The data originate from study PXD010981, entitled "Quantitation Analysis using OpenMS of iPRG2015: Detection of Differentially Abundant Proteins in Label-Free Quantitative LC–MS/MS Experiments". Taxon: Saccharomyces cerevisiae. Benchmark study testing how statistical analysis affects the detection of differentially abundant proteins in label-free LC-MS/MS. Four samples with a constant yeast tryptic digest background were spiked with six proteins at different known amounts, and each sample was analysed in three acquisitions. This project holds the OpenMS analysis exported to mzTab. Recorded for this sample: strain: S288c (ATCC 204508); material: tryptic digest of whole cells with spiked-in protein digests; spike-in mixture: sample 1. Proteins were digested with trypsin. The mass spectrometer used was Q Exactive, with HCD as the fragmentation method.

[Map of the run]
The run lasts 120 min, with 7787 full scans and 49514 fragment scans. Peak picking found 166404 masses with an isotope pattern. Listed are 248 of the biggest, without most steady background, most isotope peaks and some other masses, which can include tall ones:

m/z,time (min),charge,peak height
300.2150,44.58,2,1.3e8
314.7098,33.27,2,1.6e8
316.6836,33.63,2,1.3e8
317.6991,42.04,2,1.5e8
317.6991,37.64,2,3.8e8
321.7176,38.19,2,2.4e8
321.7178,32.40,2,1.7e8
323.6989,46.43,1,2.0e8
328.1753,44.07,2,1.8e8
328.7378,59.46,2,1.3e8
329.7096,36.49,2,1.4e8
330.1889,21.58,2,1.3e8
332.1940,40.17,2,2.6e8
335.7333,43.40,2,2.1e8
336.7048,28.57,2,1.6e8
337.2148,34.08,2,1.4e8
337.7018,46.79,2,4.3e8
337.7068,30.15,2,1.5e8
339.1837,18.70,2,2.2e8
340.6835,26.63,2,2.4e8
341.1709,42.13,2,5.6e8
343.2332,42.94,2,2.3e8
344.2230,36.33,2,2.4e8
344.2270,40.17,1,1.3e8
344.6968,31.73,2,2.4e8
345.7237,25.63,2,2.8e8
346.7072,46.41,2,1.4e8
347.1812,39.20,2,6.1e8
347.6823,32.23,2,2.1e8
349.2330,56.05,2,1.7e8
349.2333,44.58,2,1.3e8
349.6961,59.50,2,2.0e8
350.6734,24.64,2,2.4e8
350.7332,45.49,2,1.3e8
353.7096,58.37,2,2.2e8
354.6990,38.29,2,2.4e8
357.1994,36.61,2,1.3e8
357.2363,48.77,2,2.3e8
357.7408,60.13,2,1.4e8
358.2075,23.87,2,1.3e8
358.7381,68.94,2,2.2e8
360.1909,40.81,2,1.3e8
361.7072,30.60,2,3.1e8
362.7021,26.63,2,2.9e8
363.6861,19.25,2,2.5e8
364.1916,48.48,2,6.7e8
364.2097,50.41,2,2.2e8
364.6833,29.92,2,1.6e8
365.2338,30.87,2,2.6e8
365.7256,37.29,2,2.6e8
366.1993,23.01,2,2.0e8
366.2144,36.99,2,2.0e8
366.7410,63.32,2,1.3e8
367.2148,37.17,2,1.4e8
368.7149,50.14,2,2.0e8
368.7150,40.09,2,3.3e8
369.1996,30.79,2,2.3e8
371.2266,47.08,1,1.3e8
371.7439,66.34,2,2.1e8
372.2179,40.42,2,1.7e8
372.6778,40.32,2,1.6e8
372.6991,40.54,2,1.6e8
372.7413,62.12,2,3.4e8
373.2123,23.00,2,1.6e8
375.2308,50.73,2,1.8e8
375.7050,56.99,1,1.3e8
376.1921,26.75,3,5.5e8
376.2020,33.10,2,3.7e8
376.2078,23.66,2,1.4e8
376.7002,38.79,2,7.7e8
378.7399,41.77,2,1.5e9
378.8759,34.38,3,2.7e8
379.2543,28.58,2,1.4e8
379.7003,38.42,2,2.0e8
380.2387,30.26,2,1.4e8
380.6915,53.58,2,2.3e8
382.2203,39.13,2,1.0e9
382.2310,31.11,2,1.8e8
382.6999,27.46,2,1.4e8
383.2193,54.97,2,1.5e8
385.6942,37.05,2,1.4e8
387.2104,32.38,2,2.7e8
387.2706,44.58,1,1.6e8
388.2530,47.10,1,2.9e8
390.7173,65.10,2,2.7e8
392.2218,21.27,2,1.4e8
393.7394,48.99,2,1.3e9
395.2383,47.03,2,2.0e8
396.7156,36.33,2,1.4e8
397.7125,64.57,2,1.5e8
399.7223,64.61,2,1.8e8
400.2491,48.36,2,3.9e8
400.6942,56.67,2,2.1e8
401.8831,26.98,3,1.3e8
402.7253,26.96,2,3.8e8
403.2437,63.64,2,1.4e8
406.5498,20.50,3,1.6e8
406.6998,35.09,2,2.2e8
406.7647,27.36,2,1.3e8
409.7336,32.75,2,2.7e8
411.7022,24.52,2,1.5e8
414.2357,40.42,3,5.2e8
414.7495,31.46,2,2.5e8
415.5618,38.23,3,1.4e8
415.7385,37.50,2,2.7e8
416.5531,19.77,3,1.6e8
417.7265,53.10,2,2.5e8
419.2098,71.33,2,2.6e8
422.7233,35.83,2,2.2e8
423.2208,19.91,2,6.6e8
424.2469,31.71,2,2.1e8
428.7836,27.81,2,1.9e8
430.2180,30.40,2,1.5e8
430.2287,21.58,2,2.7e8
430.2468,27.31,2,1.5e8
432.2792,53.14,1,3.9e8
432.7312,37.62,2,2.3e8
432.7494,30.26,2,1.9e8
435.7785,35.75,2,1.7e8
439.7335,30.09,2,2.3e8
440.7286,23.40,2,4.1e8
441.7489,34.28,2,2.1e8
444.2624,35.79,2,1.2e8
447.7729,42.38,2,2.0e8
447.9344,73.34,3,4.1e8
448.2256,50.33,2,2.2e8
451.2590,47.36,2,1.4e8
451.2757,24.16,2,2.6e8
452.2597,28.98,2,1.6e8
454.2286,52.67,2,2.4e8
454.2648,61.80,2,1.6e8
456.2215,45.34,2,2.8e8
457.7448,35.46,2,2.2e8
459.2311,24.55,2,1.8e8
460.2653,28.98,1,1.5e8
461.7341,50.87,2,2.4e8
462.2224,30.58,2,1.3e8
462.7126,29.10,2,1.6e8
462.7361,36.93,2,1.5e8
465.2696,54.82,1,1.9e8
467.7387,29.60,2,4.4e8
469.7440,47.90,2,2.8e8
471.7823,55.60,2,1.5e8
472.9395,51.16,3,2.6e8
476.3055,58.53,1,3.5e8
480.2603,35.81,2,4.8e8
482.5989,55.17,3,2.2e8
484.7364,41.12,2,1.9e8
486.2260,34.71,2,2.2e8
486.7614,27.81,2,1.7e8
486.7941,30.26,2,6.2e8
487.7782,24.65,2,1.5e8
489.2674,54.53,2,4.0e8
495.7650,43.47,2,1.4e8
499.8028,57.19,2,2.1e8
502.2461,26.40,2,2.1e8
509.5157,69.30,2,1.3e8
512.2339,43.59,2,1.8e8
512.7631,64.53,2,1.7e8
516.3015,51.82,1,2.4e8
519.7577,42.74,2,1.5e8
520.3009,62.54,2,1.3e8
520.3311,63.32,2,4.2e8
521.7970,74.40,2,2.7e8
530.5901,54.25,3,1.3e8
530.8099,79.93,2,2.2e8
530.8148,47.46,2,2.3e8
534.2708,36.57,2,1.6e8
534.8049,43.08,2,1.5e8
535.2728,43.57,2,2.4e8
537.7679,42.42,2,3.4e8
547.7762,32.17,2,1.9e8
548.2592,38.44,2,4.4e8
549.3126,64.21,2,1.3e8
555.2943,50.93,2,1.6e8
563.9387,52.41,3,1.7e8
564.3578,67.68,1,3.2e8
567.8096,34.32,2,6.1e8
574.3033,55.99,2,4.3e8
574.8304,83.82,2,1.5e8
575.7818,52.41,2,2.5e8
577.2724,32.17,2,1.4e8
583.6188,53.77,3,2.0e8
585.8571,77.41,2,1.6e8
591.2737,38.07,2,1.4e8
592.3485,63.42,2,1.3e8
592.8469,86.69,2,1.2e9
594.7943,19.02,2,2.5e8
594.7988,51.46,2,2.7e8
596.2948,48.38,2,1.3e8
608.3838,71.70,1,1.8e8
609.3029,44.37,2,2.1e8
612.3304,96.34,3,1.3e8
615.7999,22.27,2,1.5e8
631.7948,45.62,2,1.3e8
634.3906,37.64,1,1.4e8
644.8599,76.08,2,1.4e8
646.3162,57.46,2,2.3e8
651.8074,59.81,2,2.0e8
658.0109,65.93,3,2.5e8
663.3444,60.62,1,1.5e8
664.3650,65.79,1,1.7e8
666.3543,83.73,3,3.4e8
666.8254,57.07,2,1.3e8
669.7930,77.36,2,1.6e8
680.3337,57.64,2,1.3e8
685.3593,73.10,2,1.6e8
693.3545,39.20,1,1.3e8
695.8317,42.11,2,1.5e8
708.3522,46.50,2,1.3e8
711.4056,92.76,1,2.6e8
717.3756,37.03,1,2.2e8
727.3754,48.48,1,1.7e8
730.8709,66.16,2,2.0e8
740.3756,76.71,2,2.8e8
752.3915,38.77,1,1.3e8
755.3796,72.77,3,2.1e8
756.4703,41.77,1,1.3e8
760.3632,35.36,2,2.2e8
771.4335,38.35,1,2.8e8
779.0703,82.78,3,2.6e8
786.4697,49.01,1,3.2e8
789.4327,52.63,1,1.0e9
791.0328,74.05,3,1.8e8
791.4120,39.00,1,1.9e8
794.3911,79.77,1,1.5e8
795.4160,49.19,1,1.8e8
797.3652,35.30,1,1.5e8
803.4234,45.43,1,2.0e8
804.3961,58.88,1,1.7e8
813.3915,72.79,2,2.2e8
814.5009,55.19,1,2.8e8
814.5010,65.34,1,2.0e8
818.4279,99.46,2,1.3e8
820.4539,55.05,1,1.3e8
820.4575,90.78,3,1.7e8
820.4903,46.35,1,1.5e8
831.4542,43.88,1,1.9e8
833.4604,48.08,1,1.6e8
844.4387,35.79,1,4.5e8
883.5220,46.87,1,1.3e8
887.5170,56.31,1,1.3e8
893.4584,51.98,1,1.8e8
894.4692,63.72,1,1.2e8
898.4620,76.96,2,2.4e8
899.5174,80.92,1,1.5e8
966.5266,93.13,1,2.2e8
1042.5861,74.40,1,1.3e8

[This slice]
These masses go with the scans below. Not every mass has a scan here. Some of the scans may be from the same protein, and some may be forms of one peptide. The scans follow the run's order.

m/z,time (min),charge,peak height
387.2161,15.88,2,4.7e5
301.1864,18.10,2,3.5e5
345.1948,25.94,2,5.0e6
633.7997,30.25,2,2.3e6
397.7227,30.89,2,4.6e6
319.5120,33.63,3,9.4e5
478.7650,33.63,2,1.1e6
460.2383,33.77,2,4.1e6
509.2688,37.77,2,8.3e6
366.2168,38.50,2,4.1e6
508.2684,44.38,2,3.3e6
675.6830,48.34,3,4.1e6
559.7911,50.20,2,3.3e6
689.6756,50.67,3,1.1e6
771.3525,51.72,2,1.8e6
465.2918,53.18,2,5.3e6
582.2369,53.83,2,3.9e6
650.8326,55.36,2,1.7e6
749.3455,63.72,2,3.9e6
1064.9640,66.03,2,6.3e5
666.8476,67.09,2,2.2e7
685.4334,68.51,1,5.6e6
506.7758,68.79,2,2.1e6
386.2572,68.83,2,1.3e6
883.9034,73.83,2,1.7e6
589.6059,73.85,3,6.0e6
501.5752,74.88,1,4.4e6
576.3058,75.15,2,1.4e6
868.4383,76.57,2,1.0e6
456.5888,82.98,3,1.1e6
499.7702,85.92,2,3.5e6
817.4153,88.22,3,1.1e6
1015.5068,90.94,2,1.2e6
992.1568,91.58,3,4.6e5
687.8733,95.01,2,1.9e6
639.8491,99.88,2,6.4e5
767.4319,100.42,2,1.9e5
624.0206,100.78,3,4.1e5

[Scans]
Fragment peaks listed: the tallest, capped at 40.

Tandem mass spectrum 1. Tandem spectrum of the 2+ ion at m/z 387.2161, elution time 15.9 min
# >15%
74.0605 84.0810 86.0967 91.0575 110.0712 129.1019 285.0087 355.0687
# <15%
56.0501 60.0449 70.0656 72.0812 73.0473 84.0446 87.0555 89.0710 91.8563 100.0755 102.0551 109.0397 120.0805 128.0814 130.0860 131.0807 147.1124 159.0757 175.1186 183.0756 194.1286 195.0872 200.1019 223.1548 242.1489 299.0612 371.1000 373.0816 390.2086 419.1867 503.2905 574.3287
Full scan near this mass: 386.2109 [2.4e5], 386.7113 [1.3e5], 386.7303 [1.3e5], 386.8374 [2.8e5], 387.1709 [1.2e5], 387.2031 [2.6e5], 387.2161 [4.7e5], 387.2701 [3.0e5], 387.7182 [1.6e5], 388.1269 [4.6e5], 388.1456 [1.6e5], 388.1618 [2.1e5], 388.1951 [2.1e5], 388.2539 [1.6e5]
Top hit: AQALTGGR
Probability correct: 0.95
Fragment ions:
86.10,imm. L/I
74.06,imm. T
84.04,imm. Q-17
175.12,y1
574.33,y6
200.10,b2
183.08,b2-17
390.21,y4
503.29,y5

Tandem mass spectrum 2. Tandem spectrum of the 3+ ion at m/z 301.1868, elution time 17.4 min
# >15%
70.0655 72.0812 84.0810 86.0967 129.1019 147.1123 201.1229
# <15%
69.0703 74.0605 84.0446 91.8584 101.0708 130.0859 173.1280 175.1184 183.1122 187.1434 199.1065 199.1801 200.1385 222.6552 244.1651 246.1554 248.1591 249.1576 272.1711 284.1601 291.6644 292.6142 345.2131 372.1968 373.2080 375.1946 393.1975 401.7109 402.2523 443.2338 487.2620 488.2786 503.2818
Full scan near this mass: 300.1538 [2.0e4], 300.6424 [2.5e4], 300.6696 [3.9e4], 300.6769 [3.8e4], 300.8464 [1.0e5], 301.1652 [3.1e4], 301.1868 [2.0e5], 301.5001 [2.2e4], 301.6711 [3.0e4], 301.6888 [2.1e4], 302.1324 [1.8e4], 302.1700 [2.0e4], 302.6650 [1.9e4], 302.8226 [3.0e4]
Top hit: unknown

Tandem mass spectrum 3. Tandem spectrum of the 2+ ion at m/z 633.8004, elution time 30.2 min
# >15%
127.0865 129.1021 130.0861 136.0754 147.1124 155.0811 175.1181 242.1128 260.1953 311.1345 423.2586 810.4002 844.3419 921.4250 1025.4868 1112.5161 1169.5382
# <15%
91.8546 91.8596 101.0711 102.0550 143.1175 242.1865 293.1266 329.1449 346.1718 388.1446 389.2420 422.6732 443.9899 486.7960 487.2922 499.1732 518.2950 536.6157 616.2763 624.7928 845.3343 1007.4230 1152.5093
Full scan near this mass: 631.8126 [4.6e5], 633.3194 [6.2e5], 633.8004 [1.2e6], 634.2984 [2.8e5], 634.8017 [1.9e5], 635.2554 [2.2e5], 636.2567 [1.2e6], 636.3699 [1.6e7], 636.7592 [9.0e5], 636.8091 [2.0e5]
Top hit: PGSSQGSNEYLK
Probability correct: 0.99
Fragment ions:
155.08,b2
147.11,y1
810.40,y7
136.08,imm. Y
129.10,y1-18
1169.54,y11
130.09,y1-17
260.20,y2
242.11,b3
127.09,a2
844.34,b9
311.13,b4-18
423.26,y3
1025.49,y9
921.43,y8-17
1112.52,y10
624.79,precursor-18(2+)
329.14,b4
242.19,y2-18
388.14,GSNE internal
1152.51,y11-17
102.06,imm. E
101.07,imm. Q

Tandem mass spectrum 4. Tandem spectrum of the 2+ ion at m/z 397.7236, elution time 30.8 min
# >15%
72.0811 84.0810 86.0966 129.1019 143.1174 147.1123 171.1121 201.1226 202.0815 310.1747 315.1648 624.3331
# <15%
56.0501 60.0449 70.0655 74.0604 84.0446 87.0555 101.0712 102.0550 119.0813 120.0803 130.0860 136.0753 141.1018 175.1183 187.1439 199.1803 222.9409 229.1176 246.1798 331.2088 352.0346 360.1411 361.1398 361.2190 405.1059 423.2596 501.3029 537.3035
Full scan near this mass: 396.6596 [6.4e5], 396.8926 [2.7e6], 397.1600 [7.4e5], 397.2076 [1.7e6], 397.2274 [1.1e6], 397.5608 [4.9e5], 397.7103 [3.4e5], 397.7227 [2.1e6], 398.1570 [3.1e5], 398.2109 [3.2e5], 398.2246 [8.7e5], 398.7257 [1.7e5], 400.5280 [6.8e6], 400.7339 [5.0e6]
Top hit: AVSNLYK
Probability correct: 0.90
Fragment ions:
143.12,a2
72.08,imm. V
86.10,imm. L/I
147.11,y1
202.08,SN internal
624.33,y5
129.10,y1-18
171.11,b2
315.16,SNL internal
310.17,y2
84.08,imm. K-17
136.08,imm. Y
130.09,y1-17
423.26,y3
87.06,imm. N
60.04,imm. S
537.30,y4

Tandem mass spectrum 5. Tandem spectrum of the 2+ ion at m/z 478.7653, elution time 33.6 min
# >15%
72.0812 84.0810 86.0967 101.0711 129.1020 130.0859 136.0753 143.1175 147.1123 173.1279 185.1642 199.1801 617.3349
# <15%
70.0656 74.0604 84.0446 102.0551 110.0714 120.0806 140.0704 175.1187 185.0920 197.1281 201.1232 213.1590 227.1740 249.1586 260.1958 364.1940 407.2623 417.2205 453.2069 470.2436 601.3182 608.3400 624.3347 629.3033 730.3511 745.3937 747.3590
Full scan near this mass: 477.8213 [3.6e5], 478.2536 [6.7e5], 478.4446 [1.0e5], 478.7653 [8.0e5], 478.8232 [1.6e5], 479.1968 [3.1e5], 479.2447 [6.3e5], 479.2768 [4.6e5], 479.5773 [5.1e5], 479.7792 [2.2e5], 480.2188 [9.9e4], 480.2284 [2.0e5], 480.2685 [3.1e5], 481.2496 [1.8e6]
Top hit: ILTHDVMK
Probability correct: 0.90
Fragment ions:
86.10,imm. L/I
147.11,y1
84.08,imm. K-17
129.10,y1-18
72.08,imm. V
130.09,y1-17
199.18,a2
110.07,imm. H
730.35,y6
453.21,THDV internal
227.17,b2
74.06,imm. T
470.24,precursor-17(2+)
629.30,y5

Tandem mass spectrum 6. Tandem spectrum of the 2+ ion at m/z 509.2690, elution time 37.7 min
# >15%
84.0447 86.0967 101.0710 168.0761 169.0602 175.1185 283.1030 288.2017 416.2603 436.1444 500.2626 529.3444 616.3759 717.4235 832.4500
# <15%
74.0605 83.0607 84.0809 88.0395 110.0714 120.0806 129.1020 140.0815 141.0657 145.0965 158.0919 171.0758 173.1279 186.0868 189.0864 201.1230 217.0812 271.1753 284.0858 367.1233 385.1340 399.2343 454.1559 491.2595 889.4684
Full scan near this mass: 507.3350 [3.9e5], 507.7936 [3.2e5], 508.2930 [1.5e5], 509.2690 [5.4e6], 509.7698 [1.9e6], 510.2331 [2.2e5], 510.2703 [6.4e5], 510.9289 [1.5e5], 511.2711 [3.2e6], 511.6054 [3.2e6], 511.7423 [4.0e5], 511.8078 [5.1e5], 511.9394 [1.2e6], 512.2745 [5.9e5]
Top hit: QGDTSIQIR
Probability correct: 0.99
Fragment ions:
500.26,precursor-18(2+)
616.38,y5
416.26,y3
175.12,y1
529.34,y4
86.10,imm. L/I
717.42,y6
84.04,imm. Q-17
101.07,a1
288.20,y2
168.08,b2-18
832.45,y7
169.06,b2-17
283.10,b3-18
189.09,TS internal
385.13,b4-17
889.47,y8
284.09,b3-17
171.08,TS-18 internal
88.04,imm. D
74.06,imm. T
158.09,a2
186.09,b2
399.23,y3-17
201.12,SI internal
217.08,DT internal
271.18,y2-17
173.13,SI-28 internal

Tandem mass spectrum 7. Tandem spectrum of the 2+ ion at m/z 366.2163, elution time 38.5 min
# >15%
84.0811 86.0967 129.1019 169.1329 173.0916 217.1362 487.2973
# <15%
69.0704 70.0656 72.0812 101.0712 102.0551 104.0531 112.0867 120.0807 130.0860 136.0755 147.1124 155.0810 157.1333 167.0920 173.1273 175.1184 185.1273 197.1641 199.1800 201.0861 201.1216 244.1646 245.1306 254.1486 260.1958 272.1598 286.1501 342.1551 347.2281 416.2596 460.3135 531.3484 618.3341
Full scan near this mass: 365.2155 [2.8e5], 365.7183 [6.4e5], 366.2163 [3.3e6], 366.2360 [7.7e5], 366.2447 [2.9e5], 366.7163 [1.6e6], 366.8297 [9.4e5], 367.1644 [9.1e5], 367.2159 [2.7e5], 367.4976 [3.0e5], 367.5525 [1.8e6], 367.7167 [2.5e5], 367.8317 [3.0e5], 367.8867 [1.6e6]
Top hit: AEALSLK
Probability correct: 0.95
Fragment ions:
86.10,imm. L/I
173.09,a2
84.08,imm. K-17
129.10,y1-18
147.11,y1
531.35,y5
201.09,b2
102.06,imm. E
347.23,y3
260.20,y2
130.09,y1-17
272.16,ALS internal
185.13,AL internal
173.13,LS-28 internal
157.13,AL-28 internal
254.15,ALS-18 internal
460.31,y4
201.12,LS internal

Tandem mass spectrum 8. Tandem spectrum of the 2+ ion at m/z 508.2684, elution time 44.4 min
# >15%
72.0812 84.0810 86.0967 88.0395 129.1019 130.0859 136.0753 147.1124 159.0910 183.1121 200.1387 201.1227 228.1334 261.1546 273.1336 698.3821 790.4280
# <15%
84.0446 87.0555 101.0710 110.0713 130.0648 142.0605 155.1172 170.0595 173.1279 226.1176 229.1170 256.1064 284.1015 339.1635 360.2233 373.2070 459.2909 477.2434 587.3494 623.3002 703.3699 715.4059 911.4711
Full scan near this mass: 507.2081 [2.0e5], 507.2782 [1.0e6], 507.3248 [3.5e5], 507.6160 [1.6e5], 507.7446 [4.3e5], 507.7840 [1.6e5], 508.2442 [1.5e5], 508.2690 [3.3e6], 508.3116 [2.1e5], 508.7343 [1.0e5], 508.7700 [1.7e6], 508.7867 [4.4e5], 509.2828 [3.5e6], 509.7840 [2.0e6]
Top hit: NWQQVVNK
Probability correct: 0.99
Fragment ions:
273.13,a2
129.10,y1-18
261.15,y2
147.11,y1
159.09,imm. W
84.08,imm. K-17
72.08,imm. V
698.38,y6-17
130.09,y1-17
360.22,y3
715.41,y6
101.07,imm. Q
459.29,y4
587.35,y5
284.10,b2-17
87.06,a1
84.04,imm. Q-17

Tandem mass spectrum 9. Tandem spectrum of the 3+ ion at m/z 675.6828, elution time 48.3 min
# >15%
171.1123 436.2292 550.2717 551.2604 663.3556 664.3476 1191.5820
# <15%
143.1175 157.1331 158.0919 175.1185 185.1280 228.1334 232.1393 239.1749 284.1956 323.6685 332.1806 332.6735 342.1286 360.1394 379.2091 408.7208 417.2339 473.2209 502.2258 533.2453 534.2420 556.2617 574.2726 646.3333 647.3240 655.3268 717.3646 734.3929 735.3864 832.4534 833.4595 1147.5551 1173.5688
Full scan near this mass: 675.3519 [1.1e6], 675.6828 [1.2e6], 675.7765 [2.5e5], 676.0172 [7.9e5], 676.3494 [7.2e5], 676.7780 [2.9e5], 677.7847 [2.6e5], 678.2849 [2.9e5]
Top hit: no reliable match

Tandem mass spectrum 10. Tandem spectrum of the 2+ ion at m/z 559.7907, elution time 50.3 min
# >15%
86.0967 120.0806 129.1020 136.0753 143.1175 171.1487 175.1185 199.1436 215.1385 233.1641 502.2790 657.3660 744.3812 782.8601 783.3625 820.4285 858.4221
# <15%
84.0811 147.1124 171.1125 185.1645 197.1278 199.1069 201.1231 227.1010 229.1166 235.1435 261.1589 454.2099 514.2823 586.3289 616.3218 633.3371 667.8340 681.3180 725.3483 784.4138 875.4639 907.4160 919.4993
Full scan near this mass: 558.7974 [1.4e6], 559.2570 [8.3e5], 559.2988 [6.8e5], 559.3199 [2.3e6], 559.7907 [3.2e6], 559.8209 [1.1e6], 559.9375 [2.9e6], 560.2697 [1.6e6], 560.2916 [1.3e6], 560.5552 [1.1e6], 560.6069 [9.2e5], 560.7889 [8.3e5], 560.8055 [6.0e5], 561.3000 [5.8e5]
Top hit: FINQNPVMR
Probability correct: 0.99
Fragment ions:
86.10,imm. L/I
233.16,a2
120.08,imm. F
858.42,y7
175.12,y1
502.28,y4
744.38,y6
616.32,y5
197.13,PV internal
261.16,b2

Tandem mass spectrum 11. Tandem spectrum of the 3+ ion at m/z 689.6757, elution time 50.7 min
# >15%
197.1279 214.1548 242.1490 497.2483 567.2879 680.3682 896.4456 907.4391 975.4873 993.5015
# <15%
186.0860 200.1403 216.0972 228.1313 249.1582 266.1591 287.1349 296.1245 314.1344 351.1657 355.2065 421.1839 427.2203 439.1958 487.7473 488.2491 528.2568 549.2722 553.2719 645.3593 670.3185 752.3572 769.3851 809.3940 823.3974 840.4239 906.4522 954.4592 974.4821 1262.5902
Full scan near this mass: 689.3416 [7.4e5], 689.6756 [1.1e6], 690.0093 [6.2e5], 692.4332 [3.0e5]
Top hit: QLGNTSSVANTPSEIPDAHK with an M+1 precursor
Probability correct: 0.90
Fragment ions:
567.29,y5
993.50,y9
497.25,y9(2+)
214.15,a2
680.37,y6
896.45,y8
975.49,y9-18
242.15,b2
216.10,NT internal
488.25,y9-18(2+)
670.32,b7-18
355.21,y3
840.42,b9-18
296.12,PSE-18 internal
421.18,PDAH internal
769.39,b8-18
314.13,PSE internal
954.46,b10-18
1262.59,y12-17
549.27,y5-18
287.13,ANT internal
266.16,y2-18
427.22,PSEI internal
186.09,AN internal

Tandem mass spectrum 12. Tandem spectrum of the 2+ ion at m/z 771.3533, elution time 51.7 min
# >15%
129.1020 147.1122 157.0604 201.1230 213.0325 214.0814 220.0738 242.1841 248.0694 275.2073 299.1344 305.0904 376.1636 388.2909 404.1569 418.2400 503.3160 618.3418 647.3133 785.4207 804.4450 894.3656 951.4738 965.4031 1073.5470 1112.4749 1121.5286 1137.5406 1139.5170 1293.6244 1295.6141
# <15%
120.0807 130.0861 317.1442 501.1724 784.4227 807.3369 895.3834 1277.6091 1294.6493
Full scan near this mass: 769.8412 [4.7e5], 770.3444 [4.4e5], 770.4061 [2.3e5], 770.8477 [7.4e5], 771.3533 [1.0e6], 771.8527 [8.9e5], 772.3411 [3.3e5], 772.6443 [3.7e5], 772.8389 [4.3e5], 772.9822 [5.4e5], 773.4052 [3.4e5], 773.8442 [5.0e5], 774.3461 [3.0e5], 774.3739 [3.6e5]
Top hit: STQLFASC[Carbamidomethyl]GGDGSVR
Probability correct: 0.99
Fragment ions:
965.40,y10
894.37,y9
1112.47,y11
418.24,y4
299.13,b3-18
647.31,y7
895.38,b8
807.34,y8
317.14,b3
120.08,imm. F

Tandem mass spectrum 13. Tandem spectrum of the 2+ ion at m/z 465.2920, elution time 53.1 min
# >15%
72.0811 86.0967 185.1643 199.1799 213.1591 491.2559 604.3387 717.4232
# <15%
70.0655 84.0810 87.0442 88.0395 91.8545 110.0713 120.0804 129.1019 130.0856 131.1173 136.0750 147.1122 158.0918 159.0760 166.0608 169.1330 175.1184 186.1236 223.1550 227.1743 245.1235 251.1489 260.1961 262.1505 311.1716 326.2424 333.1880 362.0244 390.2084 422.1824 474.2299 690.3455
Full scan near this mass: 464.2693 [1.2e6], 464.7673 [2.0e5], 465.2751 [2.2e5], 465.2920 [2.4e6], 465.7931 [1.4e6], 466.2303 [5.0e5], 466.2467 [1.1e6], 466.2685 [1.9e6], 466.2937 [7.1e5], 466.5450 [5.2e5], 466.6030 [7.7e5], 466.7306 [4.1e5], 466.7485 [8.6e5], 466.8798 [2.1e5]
Top hit: VILITGASR
Probability correct: 0.99
Fragment ions:
86.10,imm. L/I
185.16,a2
717.42,y7
213.16,b2
491.26,y5
604.34,y6
72.08,imm. V
199.18,IL-28 internal
326.24,b3
390.21,y4
175.12,y1
227.17,IL internal
159.08,TG internal
262.15,y2
474.23,y5-17
245.12,y2-17
158.09,y1-17
333.19,y3

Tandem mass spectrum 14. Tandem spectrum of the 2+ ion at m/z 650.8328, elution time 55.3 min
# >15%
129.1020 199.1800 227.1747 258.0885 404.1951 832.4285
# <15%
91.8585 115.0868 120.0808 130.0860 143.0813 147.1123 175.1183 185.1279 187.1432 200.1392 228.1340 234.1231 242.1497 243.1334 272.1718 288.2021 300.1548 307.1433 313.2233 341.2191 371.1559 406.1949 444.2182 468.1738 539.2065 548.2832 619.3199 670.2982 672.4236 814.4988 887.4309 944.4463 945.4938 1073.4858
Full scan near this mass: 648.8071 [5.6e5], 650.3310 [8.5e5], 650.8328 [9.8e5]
Top hit: LIEGPSDAIPC[Carbamidomethyl]K with an M+1 precursor
Probability correct: 0.99
Fragment ions:
404.20,y3
199.18,a2
227.17,b2
258.09,PC[Carbamidomethyl] internal
129.10,y1-18
1073.49,y10
307.14,y2
944.45,y9
147.11,y1
444.22,y8(2+)
243.13,IE internal
887.43,y8
300.15,IEG internal
130.09,y1-17
185.13,AI internal
371.16,EGPS internal

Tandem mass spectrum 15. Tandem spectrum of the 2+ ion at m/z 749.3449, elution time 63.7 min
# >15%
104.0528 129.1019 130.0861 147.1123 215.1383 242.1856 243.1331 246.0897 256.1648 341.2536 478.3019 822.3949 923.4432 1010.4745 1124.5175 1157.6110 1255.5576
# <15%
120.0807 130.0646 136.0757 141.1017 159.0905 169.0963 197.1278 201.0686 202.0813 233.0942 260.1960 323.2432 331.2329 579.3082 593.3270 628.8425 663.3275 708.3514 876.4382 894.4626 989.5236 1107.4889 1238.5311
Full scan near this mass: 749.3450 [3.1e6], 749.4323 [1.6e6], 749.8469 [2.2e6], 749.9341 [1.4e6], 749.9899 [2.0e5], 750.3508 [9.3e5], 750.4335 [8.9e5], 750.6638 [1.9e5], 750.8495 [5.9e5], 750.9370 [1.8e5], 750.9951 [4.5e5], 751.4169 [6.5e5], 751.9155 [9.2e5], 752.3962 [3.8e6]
Top hit: LEMNSTNDDFAIK
Probability correct: 0.99
Fragment ions:
243.13,b2
215.14,a2
129.10,y1-18
242.19,y2-18
1010.47,y9
147.11,y1
923.44,y8
1124.52,y10
822.39,y7
104.05,imm. M
478.30,y4
130.09,y1-17
1255.56,y11
246.09,MN internal
331.23,y3
708.35,y6
593.33,y5
260.20,y2
120.08,imm. F
1107.49,y10-17
202.08,NS internal
1238.53,y11-17

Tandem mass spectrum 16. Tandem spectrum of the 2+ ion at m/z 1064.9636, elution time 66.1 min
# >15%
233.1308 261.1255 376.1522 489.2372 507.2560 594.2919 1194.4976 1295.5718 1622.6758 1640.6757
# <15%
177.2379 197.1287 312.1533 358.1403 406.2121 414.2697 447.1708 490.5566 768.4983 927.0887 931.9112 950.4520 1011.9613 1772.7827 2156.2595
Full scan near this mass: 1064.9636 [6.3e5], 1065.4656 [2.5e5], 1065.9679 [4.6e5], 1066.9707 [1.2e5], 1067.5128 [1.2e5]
Top hit: unknown

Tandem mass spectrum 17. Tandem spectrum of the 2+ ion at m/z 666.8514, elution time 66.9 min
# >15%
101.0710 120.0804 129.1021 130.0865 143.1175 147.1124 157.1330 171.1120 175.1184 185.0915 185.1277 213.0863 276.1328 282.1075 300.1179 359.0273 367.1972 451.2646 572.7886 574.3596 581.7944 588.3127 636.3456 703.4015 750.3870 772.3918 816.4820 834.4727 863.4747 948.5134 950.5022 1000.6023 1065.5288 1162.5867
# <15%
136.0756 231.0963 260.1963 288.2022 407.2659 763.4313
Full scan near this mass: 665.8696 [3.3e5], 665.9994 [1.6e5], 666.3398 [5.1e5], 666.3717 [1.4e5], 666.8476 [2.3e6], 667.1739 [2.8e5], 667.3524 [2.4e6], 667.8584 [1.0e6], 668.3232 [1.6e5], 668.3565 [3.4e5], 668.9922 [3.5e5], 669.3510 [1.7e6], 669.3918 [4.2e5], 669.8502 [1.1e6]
Top hit: GIPDSLNGQYLR
Probability correct: 0.90
Fragment ions:
950.50,y8
750.39,y6
213.09,PD internal
143.12,a2
581.79,y10(2+)
636.35,y5
1065.53,y9
300.12,PDS internal
175.12,y1
1162.59,y10
185.09,PD-28 internal
171.11,b2
863.47,y7
572.79,y10-18(2+)
451.26,y3
101.07,imm. Q
282.11,PDS-18 internal
136.08,imm. Y
288.20,y2

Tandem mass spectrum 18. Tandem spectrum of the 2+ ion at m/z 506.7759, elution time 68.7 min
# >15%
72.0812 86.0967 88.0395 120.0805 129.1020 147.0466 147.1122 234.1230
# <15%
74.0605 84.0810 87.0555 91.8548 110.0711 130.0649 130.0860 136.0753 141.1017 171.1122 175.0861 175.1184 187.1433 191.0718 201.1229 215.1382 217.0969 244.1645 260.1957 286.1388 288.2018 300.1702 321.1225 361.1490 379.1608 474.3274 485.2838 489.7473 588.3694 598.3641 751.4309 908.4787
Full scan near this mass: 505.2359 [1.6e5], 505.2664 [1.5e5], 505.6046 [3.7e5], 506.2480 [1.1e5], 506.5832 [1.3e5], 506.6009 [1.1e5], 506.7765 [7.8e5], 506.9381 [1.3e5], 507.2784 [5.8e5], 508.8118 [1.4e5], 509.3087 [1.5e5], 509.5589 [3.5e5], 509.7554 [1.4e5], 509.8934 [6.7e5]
Top hit: NFYNTILK
Probability correct: 0.99
Fragment ions:
86.10,imm. L/I
120.08,imm. F
234.12,a2
129.10,y1-18
147.11,y1
260.20,y2
84.08,imm. K-17
136.08,imm. Y
751.43,y6
130.09,y1-17
187.14,TI-28 internal
588.37,y5
87.06,a1
215.14,TI internal
379.16,YNT internal
474.33,y4
361.15,YNT-18 internal
74.06,imm. T

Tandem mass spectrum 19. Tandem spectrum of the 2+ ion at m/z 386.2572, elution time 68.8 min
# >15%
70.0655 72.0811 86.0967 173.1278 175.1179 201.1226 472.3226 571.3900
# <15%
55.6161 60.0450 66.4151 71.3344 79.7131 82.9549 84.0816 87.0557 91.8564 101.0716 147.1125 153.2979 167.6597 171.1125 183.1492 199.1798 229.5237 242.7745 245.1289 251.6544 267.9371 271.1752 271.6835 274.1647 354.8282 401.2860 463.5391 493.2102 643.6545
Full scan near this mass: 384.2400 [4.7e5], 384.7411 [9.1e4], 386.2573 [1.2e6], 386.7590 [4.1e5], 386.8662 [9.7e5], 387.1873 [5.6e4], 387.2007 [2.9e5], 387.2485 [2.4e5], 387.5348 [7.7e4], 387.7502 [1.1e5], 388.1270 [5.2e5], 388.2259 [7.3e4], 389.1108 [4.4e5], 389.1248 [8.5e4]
Top hit: SLVAILR
Probability correct: 0.90
Fragment ions:
173.13,a2
86.10,imm. L/I
571.39,y5
472.32,y4
201.12,b2
72.08,imm. V
175.12,y1
401.29,y3
271.18,y2-17
171.11,VA internal
60.05,a1

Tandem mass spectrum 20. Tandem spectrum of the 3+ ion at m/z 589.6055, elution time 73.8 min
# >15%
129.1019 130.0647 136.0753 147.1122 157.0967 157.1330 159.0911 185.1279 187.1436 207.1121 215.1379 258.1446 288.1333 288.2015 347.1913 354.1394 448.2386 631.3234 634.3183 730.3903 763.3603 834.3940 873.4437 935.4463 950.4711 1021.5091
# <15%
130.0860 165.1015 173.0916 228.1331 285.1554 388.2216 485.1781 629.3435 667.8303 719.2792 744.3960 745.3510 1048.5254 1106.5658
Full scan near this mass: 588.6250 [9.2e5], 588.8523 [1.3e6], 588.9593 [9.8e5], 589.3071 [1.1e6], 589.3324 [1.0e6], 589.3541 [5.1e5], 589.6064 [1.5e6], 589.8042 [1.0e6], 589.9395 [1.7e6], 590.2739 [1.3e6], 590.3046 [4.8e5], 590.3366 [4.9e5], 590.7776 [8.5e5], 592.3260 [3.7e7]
Top hit: SFTDHMLTAEWTAEK
Probability correct: 0.99
Fragment ions:
207.11,a2
129.10,y1-18
159.09,imm. W
187.14,LT-28 internal
634.32,y5
147.11,y1
448.24,y4
354.14,TDH internal
347.19,y3
834.39,y7
935.45,y8
763.36,y6
288.13,WT internal
215.14,LT internal
258.14,y2-18
719.28,b6
130.09,y1-17
485.18,TDHM internal
745.35,y6-18
1048.53,y9
173.09,TA internal

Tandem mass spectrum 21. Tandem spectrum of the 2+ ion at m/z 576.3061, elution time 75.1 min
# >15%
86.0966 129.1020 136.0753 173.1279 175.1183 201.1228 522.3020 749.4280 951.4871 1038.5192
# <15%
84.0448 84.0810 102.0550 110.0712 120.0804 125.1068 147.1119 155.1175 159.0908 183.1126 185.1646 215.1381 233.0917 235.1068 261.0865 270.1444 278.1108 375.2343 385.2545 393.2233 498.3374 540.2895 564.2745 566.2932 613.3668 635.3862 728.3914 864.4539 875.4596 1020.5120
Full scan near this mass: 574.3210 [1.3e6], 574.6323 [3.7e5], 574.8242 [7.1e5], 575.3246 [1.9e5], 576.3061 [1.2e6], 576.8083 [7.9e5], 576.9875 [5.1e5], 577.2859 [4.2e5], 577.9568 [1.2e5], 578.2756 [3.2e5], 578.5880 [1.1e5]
Top hit: LSSDNIFSLR
Probability correct: 0.99
Fragment ions:
86.10,imm. L/I
522.30,y4
951.49,y8
173.13,a2
175.12,y1
201.12,b2
1038.52,y9
749.43,y6
120.08,imm. F
375.23,y3
635.39,y5
183.11,b2-18
864.45,y7
235.11,FS internal
270.14,b3-18
1020.51,y9-18

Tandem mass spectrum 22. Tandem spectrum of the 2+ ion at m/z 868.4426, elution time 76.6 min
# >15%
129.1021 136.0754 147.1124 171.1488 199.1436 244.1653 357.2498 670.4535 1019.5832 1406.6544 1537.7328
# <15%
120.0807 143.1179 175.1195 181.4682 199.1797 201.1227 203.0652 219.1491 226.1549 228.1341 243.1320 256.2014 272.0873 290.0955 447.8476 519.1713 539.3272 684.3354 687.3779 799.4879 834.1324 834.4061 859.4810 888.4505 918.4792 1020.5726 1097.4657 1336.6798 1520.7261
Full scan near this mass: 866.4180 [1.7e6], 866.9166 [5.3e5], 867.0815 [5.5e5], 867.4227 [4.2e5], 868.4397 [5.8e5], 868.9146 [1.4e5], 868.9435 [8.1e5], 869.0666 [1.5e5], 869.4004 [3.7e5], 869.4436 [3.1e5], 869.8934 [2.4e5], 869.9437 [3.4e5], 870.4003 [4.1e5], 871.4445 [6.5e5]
Top hit: VVSDSNDGYESLILPK
Probability correct: 0.90
Fragment ions:
171.15,a2
244.17,y2
357.25,y3
199.14,b2
129.10,y1-18
147.11,y1
1019.58,y9
1537.73,y14
670.45,y6
136.08,imm. Y
1520.73,y14-17
799.49,y7
203.07,SD internal
290.10,SDS internal
226.15,y2-18
201.12,SL internal
272.09,SDS-18 internal

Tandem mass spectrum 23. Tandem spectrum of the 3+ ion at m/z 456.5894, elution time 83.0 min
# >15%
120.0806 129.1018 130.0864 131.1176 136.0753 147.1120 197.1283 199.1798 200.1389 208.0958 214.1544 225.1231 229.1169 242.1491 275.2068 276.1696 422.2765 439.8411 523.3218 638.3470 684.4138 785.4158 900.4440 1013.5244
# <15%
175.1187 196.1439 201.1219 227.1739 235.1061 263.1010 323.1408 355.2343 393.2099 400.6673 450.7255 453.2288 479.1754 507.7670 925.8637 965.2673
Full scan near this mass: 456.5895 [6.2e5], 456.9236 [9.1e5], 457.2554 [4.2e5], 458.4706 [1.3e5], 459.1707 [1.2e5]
Top hit: LQILDFDTFKK
Probability correct: 0.99
Fragment ions:
120.08,imm. F
129.10,y1-18
242.15,b2
199.18,IL-28 internal
900.44,y7
1013.52,y8
523.32,y4
214.15,a2
785.42,y6
275.21,y2
225.12,b2-17
638.35,y5
422.28,y3
147.11,y1
276.17,FK internal
229.12,LD internal
130.09,y1-17
227.17,IL internal
263.10,DF internal
393.21,y6(2+)
355.23,b3
479.18,DFDT internal
235.11,DF-28 internal
201.12,LD-28 internal
450.73,y7(2+)

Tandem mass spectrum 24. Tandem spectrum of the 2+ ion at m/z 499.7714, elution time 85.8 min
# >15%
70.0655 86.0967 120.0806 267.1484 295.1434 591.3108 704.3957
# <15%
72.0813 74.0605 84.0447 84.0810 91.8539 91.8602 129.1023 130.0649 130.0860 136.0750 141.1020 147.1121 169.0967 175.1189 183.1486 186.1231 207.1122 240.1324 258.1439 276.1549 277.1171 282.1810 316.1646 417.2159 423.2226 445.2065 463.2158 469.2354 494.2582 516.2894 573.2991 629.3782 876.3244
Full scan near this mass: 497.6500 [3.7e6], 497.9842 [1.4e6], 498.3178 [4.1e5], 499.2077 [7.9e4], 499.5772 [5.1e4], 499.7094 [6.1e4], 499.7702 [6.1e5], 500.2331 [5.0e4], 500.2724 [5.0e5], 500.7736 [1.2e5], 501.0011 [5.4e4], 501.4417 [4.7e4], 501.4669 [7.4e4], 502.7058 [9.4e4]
Top hit: FFIPAFEK
Probability correct: 0.99
Fragment ions:
120.08,imm. F
267.15,a2
591.31,y5
86.10,imm. L/I
295.14,b2
70.07,imm. P
704.40,y6
169.10,PA internal
423.22,y3
445.21,PAFE internal
316.16,PAF internal
129.10,y1-18
84.08,imm. K-17
147.11,y1
258.14,y2-18
130.09,y1-17
276.15,y2
141.10,PA-28 internal
494.26,y4
84.04,imm. E-18
277.12,FE internal
282.18,IPA internal
573.30,y5-18

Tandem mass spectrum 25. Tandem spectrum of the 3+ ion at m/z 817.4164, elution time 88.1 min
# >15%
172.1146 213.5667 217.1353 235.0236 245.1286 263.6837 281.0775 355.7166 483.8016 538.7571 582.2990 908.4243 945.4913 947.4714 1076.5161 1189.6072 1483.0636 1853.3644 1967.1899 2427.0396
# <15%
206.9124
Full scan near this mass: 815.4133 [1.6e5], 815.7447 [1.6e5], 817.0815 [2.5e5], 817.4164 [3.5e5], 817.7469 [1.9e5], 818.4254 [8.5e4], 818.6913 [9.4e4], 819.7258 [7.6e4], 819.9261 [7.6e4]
Top hit: MLTEYRNPAIEALDSDQELIK with an M+1 precursor
Probability correct: 0.90
Fragment ions:
947.47,y8
1076.52,b9
217.14,a2
908.42,b7
1189.61,b10
245.13,b2
538.76,b9(2+)

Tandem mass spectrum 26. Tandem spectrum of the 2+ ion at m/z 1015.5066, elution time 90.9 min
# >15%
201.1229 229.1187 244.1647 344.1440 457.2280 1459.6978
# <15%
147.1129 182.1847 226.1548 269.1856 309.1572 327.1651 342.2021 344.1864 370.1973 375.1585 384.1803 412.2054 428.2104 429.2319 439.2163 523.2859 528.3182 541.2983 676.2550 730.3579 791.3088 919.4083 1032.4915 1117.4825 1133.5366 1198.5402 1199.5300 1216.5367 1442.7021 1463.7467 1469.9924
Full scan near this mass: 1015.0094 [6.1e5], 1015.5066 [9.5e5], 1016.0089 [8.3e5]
Top hit: DLDLLPTQTLC[Carbamidomethyl]C[Carbamidomethyl]AGGAVPK with an M+1 precursor
Probability correct: 0.99
Fragment ions:
344.14,b3
1459.70,y14
457.23,b4
244.16,y2
229.12,b2
201.12,a2
429.23,a4
1133.54,y11
919.41,y9
730.36,y14(2+)
226.15,y2-18
428.21,PTQT internal
1032.49,y10
342.20,LDL internal
327.17,PTQ internal
541.30,PTQTL internal
439.22,b4-18
309.16,PTQ-18 internal
528.32,y6
147.11,y1

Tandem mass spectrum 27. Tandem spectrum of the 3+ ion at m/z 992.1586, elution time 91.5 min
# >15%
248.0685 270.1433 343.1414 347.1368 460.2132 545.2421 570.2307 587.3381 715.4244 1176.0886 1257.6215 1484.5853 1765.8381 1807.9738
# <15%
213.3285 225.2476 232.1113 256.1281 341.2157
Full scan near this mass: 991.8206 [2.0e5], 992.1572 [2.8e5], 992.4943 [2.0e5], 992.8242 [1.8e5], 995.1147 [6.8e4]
Top hit: ISC[Carbamidomethyl]VYPGNFESEGFTVEQLTKPEITK with an M+1 precursor
Probability correct: 0.60
Fragment ions:
587.34,y5
1176.09,y21(2+)
1257.62,y22(2+)
347.14,SC[Carbamidomethyl]V internal
343.14,b3-18
715.42,y6
248.07,SC[Carbamidomethyl] internal

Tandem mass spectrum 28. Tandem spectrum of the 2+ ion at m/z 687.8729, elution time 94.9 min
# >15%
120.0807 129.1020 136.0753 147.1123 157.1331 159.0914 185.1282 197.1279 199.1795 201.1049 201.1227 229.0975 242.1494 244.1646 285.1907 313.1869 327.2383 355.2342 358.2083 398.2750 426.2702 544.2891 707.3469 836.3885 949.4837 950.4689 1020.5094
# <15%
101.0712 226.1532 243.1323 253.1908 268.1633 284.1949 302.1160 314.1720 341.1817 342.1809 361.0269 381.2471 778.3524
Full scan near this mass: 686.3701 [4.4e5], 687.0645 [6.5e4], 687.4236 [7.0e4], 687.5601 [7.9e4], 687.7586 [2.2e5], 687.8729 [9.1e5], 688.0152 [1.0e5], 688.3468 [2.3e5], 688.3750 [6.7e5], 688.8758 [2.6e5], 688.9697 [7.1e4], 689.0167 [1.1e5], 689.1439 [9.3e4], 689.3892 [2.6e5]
Top hit: AGLLALEYWNPK
Probability correct: 0.99
Fragment ions:
242.15,b3
244.16,y2
949.48,y7
1020.51,y8
358.21,y3
707.35,y5
129.10,y1-18
157.13,LA-28 internal
544.29,y4
836.39,y6
185.13,LA internal
147.11,y1
426.27,b5
136.08,imm. Y
398.28,a5
159.09,imm. W
327.24,a4
355.23,b4
314.17,ALE internal
341.18,y3-17
284.19,GLL internal
101.07,a2
226.15,y2-18
243.13,LE internal

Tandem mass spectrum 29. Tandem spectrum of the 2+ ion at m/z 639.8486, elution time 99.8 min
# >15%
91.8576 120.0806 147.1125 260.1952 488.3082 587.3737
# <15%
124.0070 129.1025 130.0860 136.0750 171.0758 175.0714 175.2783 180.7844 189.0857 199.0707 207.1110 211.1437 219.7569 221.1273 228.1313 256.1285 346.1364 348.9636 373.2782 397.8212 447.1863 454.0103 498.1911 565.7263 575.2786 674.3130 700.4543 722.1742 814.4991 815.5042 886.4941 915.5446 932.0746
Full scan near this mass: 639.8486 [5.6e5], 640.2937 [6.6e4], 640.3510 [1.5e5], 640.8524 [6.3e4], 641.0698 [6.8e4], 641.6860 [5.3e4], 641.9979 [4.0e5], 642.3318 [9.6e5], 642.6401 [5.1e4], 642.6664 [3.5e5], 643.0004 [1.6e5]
Top hit: ESFTNLVDILK
Probability correct: 0.99
Fragment ions:
120.08,imm. F
147.11,y1
587.37,y5
488.31,y4
260.20,y2
129.10,y1-18
915.54,y8
199.07,b2-18
130.09,y1-17
814.50,y7
674.31,b6-18
447.19,b4-18
373.28,y3
700.45,y6
346.14,b3-18
189.09,a2
228.13,NL internal

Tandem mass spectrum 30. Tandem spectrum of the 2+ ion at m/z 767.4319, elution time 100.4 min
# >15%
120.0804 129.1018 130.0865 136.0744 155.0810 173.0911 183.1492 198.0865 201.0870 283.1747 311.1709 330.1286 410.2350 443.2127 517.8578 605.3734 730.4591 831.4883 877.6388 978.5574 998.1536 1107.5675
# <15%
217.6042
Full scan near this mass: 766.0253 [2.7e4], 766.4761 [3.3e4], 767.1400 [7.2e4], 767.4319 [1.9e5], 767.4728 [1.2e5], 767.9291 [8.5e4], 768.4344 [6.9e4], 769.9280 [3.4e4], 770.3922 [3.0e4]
Top hit: AEELIFTSVNLLGK
Probability correct: 0.90
Fragment ions:
201.09,b2
330.13,b3
978.56,y9
173.09,a2
120.08,imm. F
831.49,y8
129.10,y1-18
130.09,y1-17
443.21,b4

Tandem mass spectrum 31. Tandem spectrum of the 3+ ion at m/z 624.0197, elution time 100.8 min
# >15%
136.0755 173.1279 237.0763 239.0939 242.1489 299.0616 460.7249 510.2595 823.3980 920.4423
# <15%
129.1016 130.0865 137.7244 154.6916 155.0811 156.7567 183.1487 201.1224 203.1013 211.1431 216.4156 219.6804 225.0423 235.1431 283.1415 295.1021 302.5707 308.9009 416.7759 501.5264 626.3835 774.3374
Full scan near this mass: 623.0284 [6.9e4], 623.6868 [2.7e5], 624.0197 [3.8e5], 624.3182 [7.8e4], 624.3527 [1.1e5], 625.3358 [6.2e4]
Top hit: SILQIAPILPGQQFTDK with an M+1 precursor
Probability correct: 0.90
Fragment ions:
920.44,y8
460.72,y8(2+)
823.40,y7
242.15,LQ internal
173.13,a2
130.09,y1-17
626.38,b6
129.10,y1-18
201.12,b2
211.14,PI internal
183.15,PI-28 internal
155.08,PG internal

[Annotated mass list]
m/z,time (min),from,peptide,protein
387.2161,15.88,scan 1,AQALTGGR,LSC2
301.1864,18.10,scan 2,not assigned,-
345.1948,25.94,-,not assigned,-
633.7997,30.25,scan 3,PGSSQGSNEYLK,SHP1
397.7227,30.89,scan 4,AVSNLYK,LSC2
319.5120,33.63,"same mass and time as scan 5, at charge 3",ILTHDVMK,PMR1
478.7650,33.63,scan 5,ILTHDVMK,PMR1
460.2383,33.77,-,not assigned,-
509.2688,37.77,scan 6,QGDTSIQIR,SHP1
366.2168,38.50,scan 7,AEALSLK,YKR018C (or a close relative)
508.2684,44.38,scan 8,NWQQVVNK,SFB3
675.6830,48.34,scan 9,not assigned,-
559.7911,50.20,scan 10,FINQNPVMR,SFB3
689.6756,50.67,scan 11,QLGNTSSVANTPSEIPDAHK with an M+1 precursor,SWI3
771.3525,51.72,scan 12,STQLFASC[Carbamidomethyl]GGDGSVR,YPL247C
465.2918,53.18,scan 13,VILITGASR,IRC24
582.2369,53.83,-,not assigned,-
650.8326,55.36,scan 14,LIEGPSDAIPC[Carbamidomethyl]K with an M+1 precursor,TSC10
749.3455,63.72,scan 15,LEMNSTNDDFAIK,YOL057W
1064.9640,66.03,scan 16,not assigned,-
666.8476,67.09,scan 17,GIPDSLNGQYLR,IRC24
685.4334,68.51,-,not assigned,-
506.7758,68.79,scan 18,NFYNTILK,TVP23
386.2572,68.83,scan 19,SLVAILR,TSC10
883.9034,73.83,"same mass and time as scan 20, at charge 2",SFTDHMLTAEWTAEK,BAT2
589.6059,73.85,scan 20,SFTDHMLTAEWTAEK,BAT2
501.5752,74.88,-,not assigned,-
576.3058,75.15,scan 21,LSSDNIFSLR,GIN4
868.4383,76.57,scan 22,VVSDSNDGYESLILPK,GIN4
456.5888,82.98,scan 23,LQILDFDTFKK,NAN1
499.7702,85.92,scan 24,FFIPAFEK,OSH6
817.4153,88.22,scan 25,MLTEYRNPAIEALDSDQELIK with an M+1 precursor,YKR018C (or a close relative)
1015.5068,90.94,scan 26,DLDLLPTQTLC[Carbamidomethyl]C[Carbamidomethyl]AGGAVPK with an M+1 precursor,TSC10
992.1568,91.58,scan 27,ISC[Carbamidomethyl]VYPGNFESEGFTVEQLTKPEITK with an M+1 precursor (uncertain),"TSC10, if the peptide is right"
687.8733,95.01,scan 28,AGLLALEYWNPK,YOL057W
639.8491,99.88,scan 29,ESFTNLVDILK,GIN4
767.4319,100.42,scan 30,AEELIFTSVNLLGK,YKR018C (or a close relative)
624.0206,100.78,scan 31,SILQIAPILPGQQFTDK with an M+1 precursor,OSH6

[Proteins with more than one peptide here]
- Scans 1 and 4: 2 peptides of Succinate--CoA ligase [ADP-forming] subunit beta, mitochondrial (LSC2, P53312). These scans cover residues 77-84 and 217-223 of its 427 residues.
- Scans 3 and 6: 2 peptides of UBX domain-containing protein 1 (SHP1, P34223). These scans cover residues 91-102 and 346-354 of its 423 residues.
- Scans 7, 25 and 30: 3 peptides of IML2-like protein YKR018C (YKR018C, P36114). These scans cover residues 99-105, 519-532 and 598-618 of its 725 residues. Each could also come from a close relative.
- Scans 8 and 10: 2 peptides of SED5-binding protein 3 (SFB3, P38810). These scans cover residues 630-638 and 847-854 of its 929 residues.
- Scans 13 and 17: 2 peptides of Benzil reductase ((S)-benzoin forming) IRC24 (IRC24, P40580). These scans cover residues 4-12 and 241-252 of its 263 residues.
- Scans 14, 19 and 26: 3 peptides of 3-ketodihydrosphingosine reductase TSC10 (TSC10, P38342). These scans cover residues 105-123, 189-195 and 229-240 of its 320 residues. Scan 27 may belong here too.
- Scans 15 and 28: 2 peptides of Probable dipeptidyl peptidase 3 (YOL057W, Q08225). These scans cover residues 559-570 and 601-613 of its 711 residues.
- Scans 21, 22 and 29: 3 peptides of Serine/threonine-protein kinase GIN4 (GIN4, Q12263). These scans cover residues 748-763, 821-831 and 1085-1094 of its 1142 residues.
- Scans 24 and 31: 2 peptides of Oxysterol-binding protein homolog 6 (OSH6, Q02201). These scans cover residues 406-430 of its 448 residues.